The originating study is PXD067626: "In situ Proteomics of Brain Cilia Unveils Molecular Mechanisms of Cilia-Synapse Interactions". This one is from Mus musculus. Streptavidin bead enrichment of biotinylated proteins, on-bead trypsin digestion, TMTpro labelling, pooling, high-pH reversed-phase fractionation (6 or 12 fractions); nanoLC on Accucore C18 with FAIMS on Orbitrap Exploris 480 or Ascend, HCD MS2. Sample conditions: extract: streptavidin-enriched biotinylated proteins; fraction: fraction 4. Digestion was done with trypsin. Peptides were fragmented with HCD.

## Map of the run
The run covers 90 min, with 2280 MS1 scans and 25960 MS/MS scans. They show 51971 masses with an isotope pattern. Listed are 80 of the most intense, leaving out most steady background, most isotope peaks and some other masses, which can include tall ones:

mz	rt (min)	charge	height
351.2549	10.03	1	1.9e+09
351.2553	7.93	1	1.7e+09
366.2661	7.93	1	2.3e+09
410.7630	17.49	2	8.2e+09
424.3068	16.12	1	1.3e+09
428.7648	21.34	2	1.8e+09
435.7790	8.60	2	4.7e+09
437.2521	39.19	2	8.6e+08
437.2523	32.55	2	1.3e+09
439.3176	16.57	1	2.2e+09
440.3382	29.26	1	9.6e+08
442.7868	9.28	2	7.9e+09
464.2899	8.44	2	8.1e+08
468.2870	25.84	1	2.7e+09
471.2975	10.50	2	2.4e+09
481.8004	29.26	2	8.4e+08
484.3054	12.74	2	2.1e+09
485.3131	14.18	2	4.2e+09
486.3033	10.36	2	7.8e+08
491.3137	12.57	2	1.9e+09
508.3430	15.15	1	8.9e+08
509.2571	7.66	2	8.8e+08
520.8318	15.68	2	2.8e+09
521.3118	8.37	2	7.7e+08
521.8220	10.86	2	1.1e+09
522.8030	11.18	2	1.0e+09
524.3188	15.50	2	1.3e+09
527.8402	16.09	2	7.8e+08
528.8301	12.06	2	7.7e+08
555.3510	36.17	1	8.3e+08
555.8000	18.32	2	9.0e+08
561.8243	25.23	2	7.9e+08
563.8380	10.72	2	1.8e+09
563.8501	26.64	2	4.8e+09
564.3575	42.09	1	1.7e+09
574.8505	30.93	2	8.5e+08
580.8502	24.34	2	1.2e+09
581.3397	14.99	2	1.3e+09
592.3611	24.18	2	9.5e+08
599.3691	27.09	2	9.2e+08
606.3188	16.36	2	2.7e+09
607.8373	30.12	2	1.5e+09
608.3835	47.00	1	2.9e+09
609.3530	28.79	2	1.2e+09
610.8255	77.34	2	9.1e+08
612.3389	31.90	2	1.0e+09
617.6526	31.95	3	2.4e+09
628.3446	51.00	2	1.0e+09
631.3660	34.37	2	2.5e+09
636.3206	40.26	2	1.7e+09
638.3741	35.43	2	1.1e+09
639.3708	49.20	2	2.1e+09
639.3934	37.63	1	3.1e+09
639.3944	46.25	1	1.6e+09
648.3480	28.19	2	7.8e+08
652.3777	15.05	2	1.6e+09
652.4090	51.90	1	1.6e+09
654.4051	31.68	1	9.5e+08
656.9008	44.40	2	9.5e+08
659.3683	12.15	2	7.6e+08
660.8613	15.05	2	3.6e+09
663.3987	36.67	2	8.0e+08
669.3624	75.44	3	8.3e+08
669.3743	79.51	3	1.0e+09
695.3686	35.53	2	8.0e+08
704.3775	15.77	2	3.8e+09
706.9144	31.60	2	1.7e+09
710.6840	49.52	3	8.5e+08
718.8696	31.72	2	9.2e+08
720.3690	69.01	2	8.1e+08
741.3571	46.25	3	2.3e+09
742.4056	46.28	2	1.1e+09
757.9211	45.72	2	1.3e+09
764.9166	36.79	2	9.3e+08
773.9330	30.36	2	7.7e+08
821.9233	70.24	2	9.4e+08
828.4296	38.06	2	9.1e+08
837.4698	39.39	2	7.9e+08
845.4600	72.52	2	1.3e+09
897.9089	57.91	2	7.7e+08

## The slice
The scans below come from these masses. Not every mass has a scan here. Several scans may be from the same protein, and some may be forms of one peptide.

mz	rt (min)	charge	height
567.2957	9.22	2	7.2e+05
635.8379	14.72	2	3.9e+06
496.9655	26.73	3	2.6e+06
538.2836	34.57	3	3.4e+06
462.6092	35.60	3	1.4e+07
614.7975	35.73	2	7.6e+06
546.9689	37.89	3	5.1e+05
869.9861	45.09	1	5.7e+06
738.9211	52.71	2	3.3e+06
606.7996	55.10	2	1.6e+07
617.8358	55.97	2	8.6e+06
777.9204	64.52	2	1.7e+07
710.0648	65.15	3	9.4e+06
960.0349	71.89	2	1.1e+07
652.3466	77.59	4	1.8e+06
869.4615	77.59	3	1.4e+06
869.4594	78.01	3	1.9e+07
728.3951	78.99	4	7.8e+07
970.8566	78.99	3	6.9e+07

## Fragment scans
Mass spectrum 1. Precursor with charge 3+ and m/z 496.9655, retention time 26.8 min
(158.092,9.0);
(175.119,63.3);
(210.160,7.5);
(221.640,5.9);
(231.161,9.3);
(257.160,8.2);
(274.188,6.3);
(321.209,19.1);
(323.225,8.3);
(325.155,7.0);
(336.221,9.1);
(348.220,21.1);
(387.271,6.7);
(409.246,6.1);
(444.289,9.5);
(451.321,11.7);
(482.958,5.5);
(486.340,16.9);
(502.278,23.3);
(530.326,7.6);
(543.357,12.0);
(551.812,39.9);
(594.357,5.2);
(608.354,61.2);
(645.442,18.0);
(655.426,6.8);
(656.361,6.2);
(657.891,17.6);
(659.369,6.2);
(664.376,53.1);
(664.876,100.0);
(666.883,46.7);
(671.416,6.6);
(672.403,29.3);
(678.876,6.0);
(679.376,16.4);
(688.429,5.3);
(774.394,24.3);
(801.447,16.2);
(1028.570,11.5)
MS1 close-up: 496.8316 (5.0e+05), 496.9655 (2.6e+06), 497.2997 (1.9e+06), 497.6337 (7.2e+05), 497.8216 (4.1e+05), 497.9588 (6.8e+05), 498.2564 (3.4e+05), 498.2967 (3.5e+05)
Ranked matches:
1. [TMTpro]-RVQEGEVLVR (99%)
Peak annotations:
y1 175.119
b8²⁺ 608.354
b7²⁺ 551.812
y6 672.403
b6²⁺ 502.278
b9²⁺ 657.891
y4 486.340
y7 801.447
b2-NH3 543.357
y9 1028.570
b1²⁺ 231.161
y1-NH3 158.092
y2-NH3 257.160
y3 387.271
b3-NH3 671.416
y2 274.188
b4²⁺ 409.246

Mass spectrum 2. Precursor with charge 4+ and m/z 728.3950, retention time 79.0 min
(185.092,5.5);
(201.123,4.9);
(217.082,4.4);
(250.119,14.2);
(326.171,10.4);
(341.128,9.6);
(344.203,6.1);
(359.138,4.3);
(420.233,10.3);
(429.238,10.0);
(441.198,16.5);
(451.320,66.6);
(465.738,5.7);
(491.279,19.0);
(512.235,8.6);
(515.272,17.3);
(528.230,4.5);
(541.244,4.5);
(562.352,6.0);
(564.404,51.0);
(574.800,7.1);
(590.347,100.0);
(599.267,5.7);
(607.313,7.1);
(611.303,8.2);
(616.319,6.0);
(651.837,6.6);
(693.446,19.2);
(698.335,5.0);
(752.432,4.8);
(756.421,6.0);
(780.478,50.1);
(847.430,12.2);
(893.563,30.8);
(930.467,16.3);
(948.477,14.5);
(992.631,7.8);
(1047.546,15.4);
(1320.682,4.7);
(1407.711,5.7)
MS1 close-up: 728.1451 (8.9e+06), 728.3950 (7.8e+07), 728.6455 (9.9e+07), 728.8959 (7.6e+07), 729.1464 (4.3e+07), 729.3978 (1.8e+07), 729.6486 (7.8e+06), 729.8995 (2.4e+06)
Ranked matches:
1. [TMTpro]-GEVPC[Carbamidomethyl]TVTTASPLDDAVLSELK[TMTpro] (99%)
Peak annotations:
b3 590.347
y1 451.320
y2 564.404
y4 780.478
y5 893.563
y3 693.446
b2 491.279
int PLDD 441.198
b6-H2O 930.467
b7 1047.546
b6 948.477
b5 847.430
int EVP 326.171
int PC[Carbamidomethyl]T-H2O 341.128
int PLDDA 512.235
int PLDDAV 611.303
y6 992.631
a3 562.352
b11 1407.711
int SP 185.092
int TV 201.123
y11²⁺ 752.432
b10 1320.682
int SE 217.082
int PC[Carbamidomethyl]T 359.138

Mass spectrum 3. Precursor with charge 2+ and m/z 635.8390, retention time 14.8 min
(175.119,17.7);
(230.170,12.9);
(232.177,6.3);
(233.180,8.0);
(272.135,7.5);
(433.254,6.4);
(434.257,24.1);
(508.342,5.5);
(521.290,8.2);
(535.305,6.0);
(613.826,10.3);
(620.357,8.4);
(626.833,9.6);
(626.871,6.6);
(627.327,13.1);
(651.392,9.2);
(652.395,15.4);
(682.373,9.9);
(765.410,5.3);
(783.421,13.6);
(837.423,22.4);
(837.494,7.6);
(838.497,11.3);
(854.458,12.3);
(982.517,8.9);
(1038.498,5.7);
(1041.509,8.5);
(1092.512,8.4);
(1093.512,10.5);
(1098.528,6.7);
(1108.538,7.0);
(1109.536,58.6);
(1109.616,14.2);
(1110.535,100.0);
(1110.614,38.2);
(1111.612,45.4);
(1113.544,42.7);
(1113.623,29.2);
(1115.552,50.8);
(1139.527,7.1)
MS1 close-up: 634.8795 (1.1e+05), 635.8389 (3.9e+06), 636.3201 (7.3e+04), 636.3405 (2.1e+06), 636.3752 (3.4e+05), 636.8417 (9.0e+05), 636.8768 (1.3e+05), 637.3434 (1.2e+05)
Ranked matches:
1. [TMTpro]-ETFTAQNR (99%)
Peak annotations:
b1 434.257
y7 837.423
y1 175.119
b4 783.421
precursor-NH3²⁺ 627.327
b5 854.458
b3 682.373
precursor-H2O²⁺ 626.833
b6 982.517
y2-NH3 272.135
b2 535.305
b4-H2O 765.410

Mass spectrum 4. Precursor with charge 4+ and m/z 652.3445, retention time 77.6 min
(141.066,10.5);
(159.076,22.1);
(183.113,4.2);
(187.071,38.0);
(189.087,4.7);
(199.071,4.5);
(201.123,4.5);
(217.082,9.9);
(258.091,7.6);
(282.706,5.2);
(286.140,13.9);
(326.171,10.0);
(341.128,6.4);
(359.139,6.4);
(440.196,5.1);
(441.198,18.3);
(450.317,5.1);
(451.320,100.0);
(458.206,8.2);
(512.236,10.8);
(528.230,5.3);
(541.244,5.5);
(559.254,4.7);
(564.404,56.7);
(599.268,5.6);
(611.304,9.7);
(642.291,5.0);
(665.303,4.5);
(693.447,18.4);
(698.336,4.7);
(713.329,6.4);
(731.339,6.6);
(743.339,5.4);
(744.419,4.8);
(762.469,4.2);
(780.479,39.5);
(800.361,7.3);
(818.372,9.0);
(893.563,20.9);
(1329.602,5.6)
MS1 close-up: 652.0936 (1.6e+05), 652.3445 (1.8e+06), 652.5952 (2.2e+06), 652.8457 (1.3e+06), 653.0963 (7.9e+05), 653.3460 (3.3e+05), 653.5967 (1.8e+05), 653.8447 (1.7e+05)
Compared with scan 2, this peptide measures about 304.20 Da lighter. Shared peaks include scan 2's y1, y2, y3, y4 and y5. Shifted by that mass: scan 2's b2 to 187.071, b3 to 286.140, b7 to 743.339.
Ranked matches:
1. GEVPC[Carbamidomethyl]TVTTASPLDDAVLSELK[TMTpro] (90%)
Peak annotations:
y1 451.320
y2 564.404
y4 780.479
b2 187.071
a2 159.076
y5 893.563
y3 693.447
int PLDD 441.198
b3 286.140
int PLDDA 512.236
int EVP 326.171
int SE 217.082
int PLDDAV 611.304
int VPC[Carbamidomethyl]T 458.206
int PC[Carbamidomethyl] 258.091
int PC[Carbamidomethyl]T 359.139
int PC[Carbamidomethyl]T-H2O 341.128
b7 743.339
y2²⁺ 282.706
int PC[Carbamidomethyl]TVT 559.254
int SE-CO 189.087
int SE-H2O 199.071
int TV 201.123
int TV-H2O 183.113
y4-H2O 762.469

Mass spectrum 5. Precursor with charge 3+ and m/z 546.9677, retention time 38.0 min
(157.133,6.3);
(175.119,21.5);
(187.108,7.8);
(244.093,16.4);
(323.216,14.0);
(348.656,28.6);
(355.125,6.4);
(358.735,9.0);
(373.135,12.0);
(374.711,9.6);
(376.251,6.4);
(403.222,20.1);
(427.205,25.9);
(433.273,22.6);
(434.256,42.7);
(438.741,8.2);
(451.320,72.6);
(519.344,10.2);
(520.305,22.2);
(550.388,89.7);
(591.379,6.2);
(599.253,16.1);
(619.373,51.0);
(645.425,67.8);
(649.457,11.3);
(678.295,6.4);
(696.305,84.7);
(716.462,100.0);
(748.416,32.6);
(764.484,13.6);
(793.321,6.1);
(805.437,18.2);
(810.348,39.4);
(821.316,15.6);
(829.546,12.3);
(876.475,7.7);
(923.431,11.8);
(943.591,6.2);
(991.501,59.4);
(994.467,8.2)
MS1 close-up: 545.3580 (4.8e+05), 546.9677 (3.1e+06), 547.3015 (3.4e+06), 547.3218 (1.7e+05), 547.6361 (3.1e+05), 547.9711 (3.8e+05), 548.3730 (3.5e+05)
Ranked matches:
1. [TMTpro]-GALVAINPGDHDR (99%)
Peak annotations:
b5 716.462
y6 696.305
b4 645.425
y7 810.348
y6²⁺ 348.656
y3 427.205
b2 433.273
y1 175.119
y5 599.253
b6 829.546
y8 923.431
y9 994.467
y6-H2O 678.295
b7 943.591
y7-NH3 793.321

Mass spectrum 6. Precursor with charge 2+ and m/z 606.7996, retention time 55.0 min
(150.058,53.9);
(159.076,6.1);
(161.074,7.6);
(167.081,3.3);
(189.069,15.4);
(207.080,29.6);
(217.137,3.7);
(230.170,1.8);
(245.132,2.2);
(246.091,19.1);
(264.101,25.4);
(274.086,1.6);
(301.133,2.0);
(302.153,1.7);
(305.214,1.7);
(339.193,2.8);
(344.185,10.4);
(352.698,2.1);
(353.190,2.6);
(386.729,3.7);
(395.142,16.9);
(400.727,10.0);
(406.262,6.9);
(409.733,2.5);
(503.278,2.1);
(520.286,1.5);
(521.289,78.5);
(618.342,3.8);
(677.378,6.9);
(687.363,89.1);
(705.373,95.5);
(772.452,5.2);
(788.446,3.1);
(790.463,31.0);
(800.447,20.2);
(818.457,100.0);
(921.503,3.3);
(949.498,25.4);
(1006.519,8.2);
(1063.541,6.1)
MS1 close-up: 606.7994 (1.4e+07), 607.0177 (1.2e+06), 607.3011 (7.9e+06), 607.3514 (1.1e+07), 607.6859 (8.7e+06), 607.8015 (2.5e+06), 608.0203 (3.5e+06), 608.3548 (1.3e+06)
Ranked matches:
1. [TMTpro]-TDPSIMGGM (99%)
Peak annotations:
b5 818.457
b4 705.373
b4-H2O 687.363
b2 521.289
y1 150.058
a5 790.463
y2 207.080
y3 264.101
b6 949.498
b5-H2O 800.447
y3-H2O 246.091
y4 395.142
y2-H2O 189.069
b7 1006.519
a4 677.378
b1 406.262
b8 1063.541
b3 618.342
int IM-CO 217.137
a6 921.503
int IM 245.132
b2-H2O 503.278
cleaved tag 305.214
int IMG 302.153

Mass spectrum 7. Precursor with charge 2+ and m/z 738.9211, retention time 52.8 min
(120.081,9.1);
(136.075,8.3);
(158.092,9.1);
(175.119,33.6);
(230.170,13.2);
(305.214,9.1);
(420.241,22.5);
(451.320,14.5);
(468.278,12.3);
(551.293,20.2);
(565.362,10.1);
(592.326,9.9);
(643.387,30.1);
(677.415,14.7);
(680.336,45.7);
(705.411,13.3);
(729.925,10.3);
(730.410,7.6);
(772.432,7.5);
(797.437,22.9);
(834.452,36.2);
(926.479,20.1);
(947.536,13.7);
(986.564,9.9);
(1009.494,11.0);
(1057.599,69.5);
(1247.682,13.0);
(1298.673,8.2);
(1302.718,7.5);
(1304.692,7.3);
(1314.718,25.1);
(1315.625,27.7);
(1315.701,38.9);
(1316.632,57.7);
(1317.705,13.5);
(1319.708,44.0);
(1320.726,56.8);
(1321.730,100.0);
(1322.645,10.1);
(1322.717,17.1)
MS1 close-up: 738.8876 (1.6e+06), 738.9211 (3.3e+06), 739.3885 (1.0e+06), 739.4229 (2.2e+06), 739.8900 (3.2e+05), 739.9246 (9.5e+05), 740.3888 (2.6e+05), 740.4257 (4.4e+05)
Ranked matches:
1. [TMTpro]-DATLEIQNLR (99%)
Peak annotations:
y9 1057.599
b5 834.452
y1 175.119
y5 643.387
b1 420.241
a4 677.415
b6 947.536
b4 705.411
b3 592.326
y8 986.564
cleaved tag 305.214
y1-NH3 158.092
precursor-NH3²⁺ 730.410
y6 772.432
b9 1302.718

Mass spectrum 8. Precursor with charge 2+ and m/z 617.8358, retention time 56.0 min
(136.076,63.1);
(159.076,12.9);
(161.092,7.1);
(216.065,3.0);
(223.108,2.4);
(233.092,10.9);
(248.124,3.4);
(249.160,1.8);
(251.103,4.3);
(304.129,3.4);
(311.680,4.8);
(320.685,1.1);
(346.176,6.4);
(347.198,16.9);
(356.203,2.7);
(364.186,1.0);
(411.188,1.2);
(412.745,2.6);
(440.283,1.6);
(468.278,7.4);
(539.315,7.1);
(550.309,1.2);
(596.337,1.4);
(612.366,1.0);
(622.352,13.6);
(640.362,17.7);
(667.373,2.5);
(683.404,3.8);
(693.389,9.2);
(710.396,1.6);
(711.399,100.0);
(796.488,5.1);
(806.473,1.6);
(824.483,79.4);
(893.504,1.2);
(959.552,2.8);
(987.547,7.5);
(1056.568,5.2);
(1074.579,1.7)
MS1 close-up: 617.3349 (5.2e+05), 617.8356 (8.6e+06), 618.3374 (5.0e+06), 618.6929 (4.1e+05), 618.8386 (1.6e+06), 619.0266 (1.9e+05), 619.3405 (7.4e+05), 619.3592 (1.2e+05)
Ranked matches:
1. [TMTpro]-YATALYSAA (99%)
Peak annotations:
b4 711.399
b5 824.483
Y immonium 136.076
b3 640.362
b3-H2O 622.352
int SA 159.076
int YS-H2O 233.092
b4-H2O 693.389
b6 987.547
b1 468.278
b2 539.315
y2 161.092
int LYS-H2O 346.176
b7-H2O 1056.568
a5 796.488
int YS 251.103
a4 683.404
y3 248.124
a6 959.552
int YS-CO 223.108
b7 1074.579
a1 440.283
b5-H2O 806.473
y4 411.188
int LYS 364.186
a3 612.366

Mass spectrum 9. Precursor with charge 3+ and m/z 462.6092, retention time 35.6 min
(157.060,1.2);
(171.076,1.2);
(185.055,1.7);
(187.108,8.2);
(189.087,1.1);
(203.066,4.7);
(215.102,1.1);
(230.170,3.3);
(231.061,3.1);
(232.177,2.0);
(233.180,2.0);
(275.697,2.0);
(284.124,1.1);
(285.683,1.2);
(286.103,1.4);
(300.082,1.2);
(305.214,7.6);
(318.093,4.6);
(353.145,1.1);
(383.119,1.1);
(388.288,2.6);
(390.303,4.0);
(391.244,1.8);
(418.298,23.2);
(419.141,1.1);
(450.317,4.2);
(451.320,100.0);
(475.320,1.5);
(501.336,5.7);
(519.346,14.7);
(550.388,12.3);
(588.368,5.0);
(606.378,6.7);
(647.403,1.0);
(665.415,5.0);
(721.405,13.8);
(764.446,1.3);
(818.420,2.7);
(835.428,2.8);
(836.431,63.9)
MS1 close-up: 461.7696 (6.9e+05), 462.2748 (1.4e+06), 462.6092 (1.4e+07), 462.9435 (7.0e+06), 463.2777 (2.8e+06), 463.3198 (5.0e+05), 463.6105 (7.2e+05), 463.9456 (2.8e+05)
Ranked matches:
1. [TMTpro]-LTSDDVK[TMTpro] (99%)
Peak annotations:
y1 451.320
b5 836.431
b1 418.298
b2 519.346
b4 721.405
y2 550.388
int DV-CO 187.108
cleaved tag 305.214
b3 606.378
b2-H2O 501.336
y3 665.415
b3-H2O 588.368
int SD 203.066
int SDD 318.093
a1 390.303
int DD 231.061
b5-H2O 818.420
y2²⁺ 275.697
int SD-H2O 185.055
int TS-H2O 171.076
int SDD-H2O 300.082
int TSDD 419.141
int DV 215.102
int TS 189.087
y3-H2O 647.403

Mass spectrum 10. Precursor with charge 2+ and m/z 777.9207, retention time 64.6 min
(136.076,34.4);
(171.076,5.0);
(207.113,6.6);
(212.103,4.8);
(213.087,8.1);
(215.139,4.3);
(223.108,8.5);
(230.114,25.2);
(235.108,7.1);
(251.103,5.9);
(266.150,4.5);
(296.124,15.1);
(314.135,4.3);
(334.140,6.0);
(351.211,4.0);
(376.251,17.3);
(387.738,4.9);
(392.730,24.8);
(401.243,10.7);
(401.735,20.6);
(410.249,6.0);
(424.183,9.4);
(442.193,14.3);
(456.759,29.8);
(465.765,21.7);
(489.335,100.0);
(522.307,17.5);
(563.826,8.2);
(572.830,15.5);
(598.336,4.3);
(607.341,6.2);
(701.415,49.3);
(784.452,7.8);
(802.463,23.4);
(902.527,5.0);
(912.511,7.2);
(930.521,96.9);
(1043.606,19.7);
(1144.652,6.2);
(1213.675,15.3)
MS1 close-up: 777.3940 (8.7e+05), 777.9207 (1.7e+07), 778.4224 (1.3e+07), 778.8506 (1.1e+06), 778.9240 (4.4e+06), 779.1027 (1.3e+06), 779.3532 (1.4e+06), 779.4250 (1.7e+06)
Ranked matches:
1. [TMTpro]-ALPDTQITSYAA (99%)
Peak annotations:
b2 489.335
b6 930.521
b4 701.415
Y immonium 136.076
int TQ 230.114
b5 802.463
b7 1043.606
b1 376.251
b9-H2O 1213.675
int PDT-H2O 296.124
int PDTQ 442.193
int SY-CO 223.108
int PD 213.087
b5-H2O 784.452
b6-H2O 912.511
int YA 235.108
int YA-CO 207.113
b8 1144.652
int SY 251.103
a6 902.527
int TQ-H2O 212.103
int PDT 314.135
int IT 215.139

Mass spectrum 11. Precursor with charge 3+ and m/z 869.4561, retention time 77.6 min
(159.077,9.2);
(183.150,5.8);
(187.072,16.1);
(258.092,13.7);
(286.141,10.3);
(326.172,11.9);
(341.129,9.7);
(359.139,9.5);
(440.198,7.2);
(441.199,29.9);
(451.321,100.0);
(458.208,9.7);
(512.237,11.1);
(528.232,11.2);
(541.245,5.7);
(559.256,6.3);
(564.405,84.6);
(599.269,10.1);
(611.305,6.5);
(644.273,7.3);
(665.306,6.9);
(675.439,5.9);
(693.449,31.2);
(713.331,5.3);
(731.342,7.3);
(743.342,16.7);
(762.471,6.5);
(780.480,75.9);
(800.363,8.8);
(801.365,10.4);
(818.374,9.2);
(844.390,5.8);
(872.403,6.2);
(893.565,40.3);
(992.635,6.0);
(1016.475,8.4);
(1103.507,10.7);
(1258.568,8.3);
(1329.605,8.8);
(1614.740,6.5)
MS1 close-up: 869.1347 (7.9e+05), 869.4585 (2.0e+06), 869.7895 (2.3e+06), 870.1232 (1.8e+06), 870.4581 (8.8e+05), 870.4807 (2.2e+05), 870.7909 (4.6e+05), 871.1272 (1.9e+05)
The same neutral mass as scan 4, at another charge and at about the same time. Recurring here: that scan's b2, b3, b7, y1, y2, y3, y4 and y5.
Ranked matches:
1. GEVPC[Carbamidomethyl]TVTTASPLDDAVLSELK[TMTpro] (99%)
Peak annotations:
y1 451.321
y2 564.405
y4 780.480
y5 893.565
y3 693.449
int PLDD 441.199
b7 743.342
b2 187.072
int PC[Carbamidomethyl] 258.092
int EVP 326.172
int PLDDA 512.237
b11 1103.507
b3 286.141
int VPC[Carbamidomethyl]T 458.208
int PC[Carbamidomethyl]T-H2O 341.129
int PC[Carbamidomethyl]T 359.139
a2 159.077
b10 1016.475
b6 644.273
int PLDDAV 611.305
y4-H2O 762.471
b16 1614.740
int PC[Carbamidomethyl]TVT 559.256
y6 992.635
y3-H2O 675.439
b8 844.390

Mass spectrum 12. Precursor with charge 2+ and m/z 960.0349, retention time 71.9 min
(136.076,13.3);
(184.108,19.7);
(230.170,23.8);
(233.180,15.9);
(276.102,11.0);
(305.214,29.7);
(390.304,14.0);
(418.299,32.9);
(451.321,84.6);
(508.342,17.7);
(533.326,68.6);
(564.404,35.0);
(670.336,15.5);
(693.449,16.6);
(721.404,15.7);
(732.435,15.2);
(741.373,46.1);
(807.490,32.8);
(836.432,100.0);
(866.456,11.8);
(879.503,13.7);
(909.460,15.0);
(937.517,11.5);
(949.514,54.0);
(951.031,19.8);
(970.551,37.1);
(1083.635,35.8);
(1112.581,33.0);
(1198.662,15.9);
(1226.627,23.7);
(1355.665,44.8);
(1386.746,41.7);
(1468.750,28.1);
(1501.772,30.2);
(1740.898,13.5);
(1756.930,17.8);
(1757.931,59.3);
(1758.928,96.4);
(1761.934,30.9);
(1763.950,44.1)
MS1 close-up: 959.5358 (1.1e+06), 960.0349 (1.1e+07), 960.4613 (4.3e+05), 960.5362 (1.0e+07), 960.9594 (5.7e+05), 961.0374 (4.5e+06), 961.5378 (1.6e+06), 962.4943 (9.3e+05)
Ranked matches:
1. [TMTpro]-LDSTDIYNELK[TMTpro] (99%)
Peak annotations:
b5 836.432
y1 451.321
b2 533.326
b6 949.514
b9 1355.665
y9 1386.746
y5 970.551
y6 1083.635
y2 564.404
b7 1112.581
b1 418.299
y4 807.490
y10 1501.772
cleaved tag 305.214
b10 1468.750
b8 1226.627
precursor-H2O²⁺ 951.031
y3 693.449
y7 1198.662
b4 721.404
a1 390.304
Y immonium 136.076

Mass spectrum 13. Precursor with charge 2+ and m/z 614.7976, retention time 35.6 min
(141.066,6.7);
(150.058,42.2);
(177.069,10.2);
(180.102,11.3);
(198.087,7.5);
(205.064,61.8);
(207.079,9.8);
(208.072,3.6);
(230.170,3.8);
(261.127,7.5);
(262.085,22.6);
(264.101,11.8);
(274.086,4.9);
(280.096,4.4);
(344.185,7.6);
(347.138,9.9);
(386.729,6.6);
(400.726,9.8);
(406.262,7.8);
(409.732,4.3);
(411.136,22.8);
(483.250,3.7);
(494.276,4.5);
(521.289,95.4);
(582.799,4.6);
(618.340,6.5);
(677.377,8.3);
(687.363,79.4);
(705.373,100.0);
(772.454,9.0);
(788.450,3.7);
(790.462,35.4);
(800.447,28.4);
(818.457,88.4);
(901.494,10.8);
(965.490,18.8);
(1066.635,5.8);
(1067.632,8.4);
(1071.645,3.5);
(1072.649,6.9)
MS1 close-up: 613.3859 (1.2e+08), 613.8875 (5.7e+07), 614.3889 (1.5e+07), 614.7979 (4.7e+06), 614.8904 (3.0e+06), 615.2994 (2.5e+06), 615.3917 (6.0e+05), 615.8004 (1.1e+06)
Against scan 6, the neutral mass is about 16.00 Da heavier. Recurring here: scan 6's b1, b2, b3, b4, b5, y1, y2 and y3. Moved by the same mass: scan 6's b6 to 965.490, y4 to 411.136.
Ranked matches:
1. [TMTpro]-TDPSIM[Oxidation]GGM (99%)
Peak annotations:
b4 705.373
b2 521.289
b5 818.457
b4-H2O 687.363
int M[Oxidation]G 205.064
y1 150.058
a5 790.462
b5-H2O 800.447
y4 411.136
int M[Oxidation]GG 262.085
b6 965.490
y3 264.101
b6-CH4SO 901.494
int M[Oxidation]G-CO 177.069
y4-CH4SO 347.138
y2 207.079
a4 677.377
b1 406.262
int IM[Oxidation] 261.127
b3 618.340
precursor-CH4SO²⁺ 582.799

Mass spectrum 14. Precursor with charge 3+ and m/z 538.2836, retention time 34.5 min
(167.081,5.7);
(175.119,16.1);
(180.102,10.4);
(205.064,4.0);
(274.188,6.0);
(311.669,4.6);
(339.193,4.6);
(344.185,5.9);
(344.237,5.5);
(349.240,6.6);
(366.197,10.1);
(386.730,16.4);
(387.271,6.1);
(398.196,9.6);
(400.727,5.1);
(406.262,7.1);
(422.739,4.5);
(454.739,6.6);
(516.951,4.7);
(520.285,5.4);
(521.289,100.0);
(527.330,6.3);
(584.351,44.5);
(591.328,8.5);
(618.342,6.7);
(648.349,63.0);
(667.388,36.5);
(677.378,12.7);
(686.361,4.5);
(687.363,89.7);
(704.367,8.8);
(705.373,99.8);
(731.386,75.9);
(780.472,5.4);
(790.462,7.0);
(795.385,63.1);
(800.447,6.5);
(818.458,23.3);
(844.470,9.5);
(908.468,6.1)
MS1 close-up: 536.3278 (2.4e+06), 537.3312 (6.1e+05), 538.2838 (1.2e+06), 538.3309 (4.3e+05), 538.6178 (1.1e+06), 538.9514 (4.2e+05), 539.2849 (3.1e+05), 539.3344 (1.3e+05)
Compared with scan 13, this peptide measures about 384.25 Da heavier. Shared peaks include that scan's b1, b2, b3, b4 and b5. Shifted by that mass: that scan's y2 to 591.328 (y5 here), y3 to 648.349 (y6 here), y4 to 795.385 (y7 here).
Ranked matches:
1. [TMTpro]-TDPSIM[Oxidation]GGM[Oxidation]IVR (99%)
Peak annotations:
b2 521.289
b4 705.373
b4-H2O 687.363
y7-CH4SO 731.386
y7 795.385
y6 648.349
y6-CH4SO 584.351
b5 818.458
y1 175.119
a4 677.378
y7-CH4SO²⁺ 366.197
y7²⁺ 398.196
y8-CH4SO 844.470
y5 591.328
b1 406.262
a5 790.462
b3 618.342
y8²⁺ 454.739
b5-H2O 800.447
y5-CH4SO 527.330
y3 387.271
y8 908.468
y2 274.188
precursor-CH4SO³⁺ 516.951
y8-CH4SO²⁺ 422.739
int M[Oxidation]G 205.064

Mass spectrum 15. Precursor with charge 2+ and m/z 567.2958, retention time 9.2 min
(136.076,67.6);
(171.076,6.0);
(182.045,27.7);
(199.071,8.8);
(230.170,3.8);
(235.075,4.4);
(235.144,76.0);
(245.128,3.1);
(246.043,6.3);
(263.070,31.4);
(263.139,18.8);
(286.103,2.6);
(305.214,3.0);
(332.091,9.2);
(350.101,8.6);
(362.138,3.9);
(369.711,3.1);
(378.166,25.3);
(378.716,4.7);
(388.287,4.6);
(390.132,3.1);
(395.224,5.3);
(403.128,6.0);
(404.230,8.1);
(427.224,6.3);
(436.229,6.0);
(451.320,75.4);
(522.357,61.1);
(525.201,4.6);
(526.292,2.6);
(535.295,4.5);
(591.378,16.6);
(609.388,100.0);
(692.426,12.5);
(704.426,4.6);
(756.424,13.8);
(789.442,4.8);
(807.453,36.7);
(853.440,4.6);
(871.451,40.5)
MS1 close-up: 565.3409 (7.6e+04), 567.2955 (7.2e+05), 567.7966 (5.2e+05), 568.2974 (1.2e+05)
Ranked matches:
1. YVDM[Oxidation]SAK[TMTpro] (99%)
Peak annotations:
y3 609.388
a2 235.144
y1 451.320
Y immonium 136.076
y2 522.357
y5 871.451
y5-CH4SO 807.453
int DM[Oxidation] 263.070
b3 378.166
b2 263.139
y3-H2O 591.378
y4 756.424
y4-CH4SO 692.426
int DM[Oxidation]S-H2O 332.091
int DM[Oxidation]S 350.101
y5-CH4SO²⁺ 404.230
y5-H2O²⁺ 427.224
y5²⁺ 436.229
y4²⁺ 378.716
y5-H2O 853.440
b4 525.201
precursor-CH4SO²⁺ 535.295
int M[Oxidation]S 235.075
int VDM[Oxidation] 362.138
b2-H2O 245.128
y4-H2O²⁺ 369.711
cleaved tag 305.214

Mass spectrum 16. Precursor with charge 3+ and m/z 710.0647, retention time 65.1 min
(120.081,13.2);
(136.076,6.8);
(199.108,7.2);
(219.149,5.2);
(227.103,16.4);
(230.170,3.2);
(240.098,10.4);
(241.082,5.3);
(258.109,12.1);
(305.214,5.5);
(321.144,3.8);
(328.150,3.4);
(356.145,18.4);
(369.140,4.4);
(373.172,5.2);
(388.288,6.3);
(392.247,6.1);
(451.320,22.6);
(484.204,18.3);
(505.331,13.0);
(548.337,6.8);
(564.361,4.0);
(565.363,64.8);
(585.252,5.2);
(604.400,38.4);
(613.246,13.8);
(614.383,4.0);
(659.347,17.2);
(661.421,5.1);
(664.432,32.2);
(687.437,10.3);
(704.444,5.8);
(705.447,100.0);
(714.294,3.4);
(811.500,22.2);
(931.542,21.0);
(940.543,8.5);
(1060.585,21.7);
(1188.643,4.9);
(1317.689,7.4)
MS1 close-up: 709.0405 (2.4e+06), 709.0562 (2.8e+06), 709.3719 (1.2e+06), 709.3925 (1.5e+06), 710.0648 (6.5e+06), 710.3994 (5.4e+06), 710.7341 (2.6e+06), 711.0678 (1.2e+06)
Ranked matches:
1. [TMTpro]-SIVTPEEQEFVNK[TMTpro] (99%)
Peak annotations:
b4 705.447
y2 565.363
b3 604.400
y3 664.432
y1 451.320
y4 811.500
b7 1060.585
b6 931.542
int PEE 356.145
int PEEQ 484.204
int PE 227.103
int PEEQE 613.246
F immonium 120.081
b2 505.331
int EQ 258.109
int EQ-H2O 240.098
b4-H2O 687.437
y5 940.543
b9 1317.689
int TP 199.108
y2-NH3 548.337
b1 392.247
cleaved tag 305.214
b8 1188.643
int TPE 328.150

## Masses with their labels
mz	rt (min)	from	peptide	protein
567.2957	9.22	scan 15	YVDM[Oxidation]SAK[TMTpro]	Atp5po
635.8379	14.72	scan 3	[TMTpro]-ETFTAQNR	Hycc2 (or a close relative)
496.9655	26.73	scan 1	[TMTpro]-RVQEGEVLVR	Hycc2
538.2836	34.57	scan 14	[TMTpro]-TDPSIM[Oxidation]GGM[Oxidation]IVR	Atp5po
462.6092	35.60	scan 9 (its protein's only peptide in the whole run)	[TMTpro]-LTSDDVK[TMTpro]	Rps13 (rests on one peptide)
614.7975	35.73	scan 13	[TMTpro]-TDPSIM[Oxidation]GGM	Atp5po
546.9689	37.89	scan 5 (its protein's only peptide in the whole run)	[TMTpro]-GALVAINPGDHDR	Tpmt (rests on one peptide)
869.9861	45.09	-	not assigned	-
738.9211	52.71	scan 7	[TMTpro]-DATLEIQNLR	Acan
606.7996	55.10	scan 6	[TMTpro]-TDPSIMGGM	Atp5po
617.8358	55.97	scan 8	[TMTpro]-YATALYSAA	Atp5po
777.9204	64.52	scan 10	[TMTpro]-ALPDTQITSYAA	Hycc2 (or a close relative)
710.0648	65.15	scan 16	[TMTpro]-SIVTPEEQEFVNK[TMTpro]	Acan
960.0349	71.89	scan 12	[TMTpro]-LDSTDIYNELK[TMTpro]	Tpp2
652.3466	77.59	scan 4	GEVPC[Carbamidomethyl]TVTTASPLDDAVLSELK[TMTpro]	Atp5po
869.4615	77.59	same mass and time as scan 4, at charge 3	GEVPC[Carbamidomethyl]TVTTASPLDDAVLSELK[TMTpro]	Atp5po
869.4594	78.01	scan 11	GEVPC[Carbamidomethyl]TVTTASPLDDAVLSELK[TMTpro]	Atp5po
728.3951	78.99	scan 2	[TMTpro]-GEVPC[Carbamidomethyl]TVTTASPLDDAVLSELK[TMTpro]	Atp5po
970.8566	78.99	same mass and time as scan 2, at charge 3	[TMTpro]-GEVPC[Carbamidomethyl]TVTTASPLDDAVLSELK[TMTpro]	Atp5po

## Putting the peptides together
- Scans 1, 3 and 10: 3 peptides of Isoform 2 of Hyccin 2 (Hycc2, Q8C729-2). These scans cover residues 18-29, 170-177 and 359-368 of its 586 residues. 2 of the peptides could also come from a close relative.
- Scans 2, 4, 6, 8, 11, 13, 14 and 15: 5 peptides of ATP synthase peripheral stalk subunit OSCP, mitochondrial (Atp5po, Q9DB20). These scans cover residues 41-49, 137-158, 177-188 and 193-199 of its 213 residues.
- Scans 7 and 16: 2 peptides of Aggrecan core protein (Acan, Q61282). These scans cover residues 115-124 and 1959-1971 of its 2132 residues.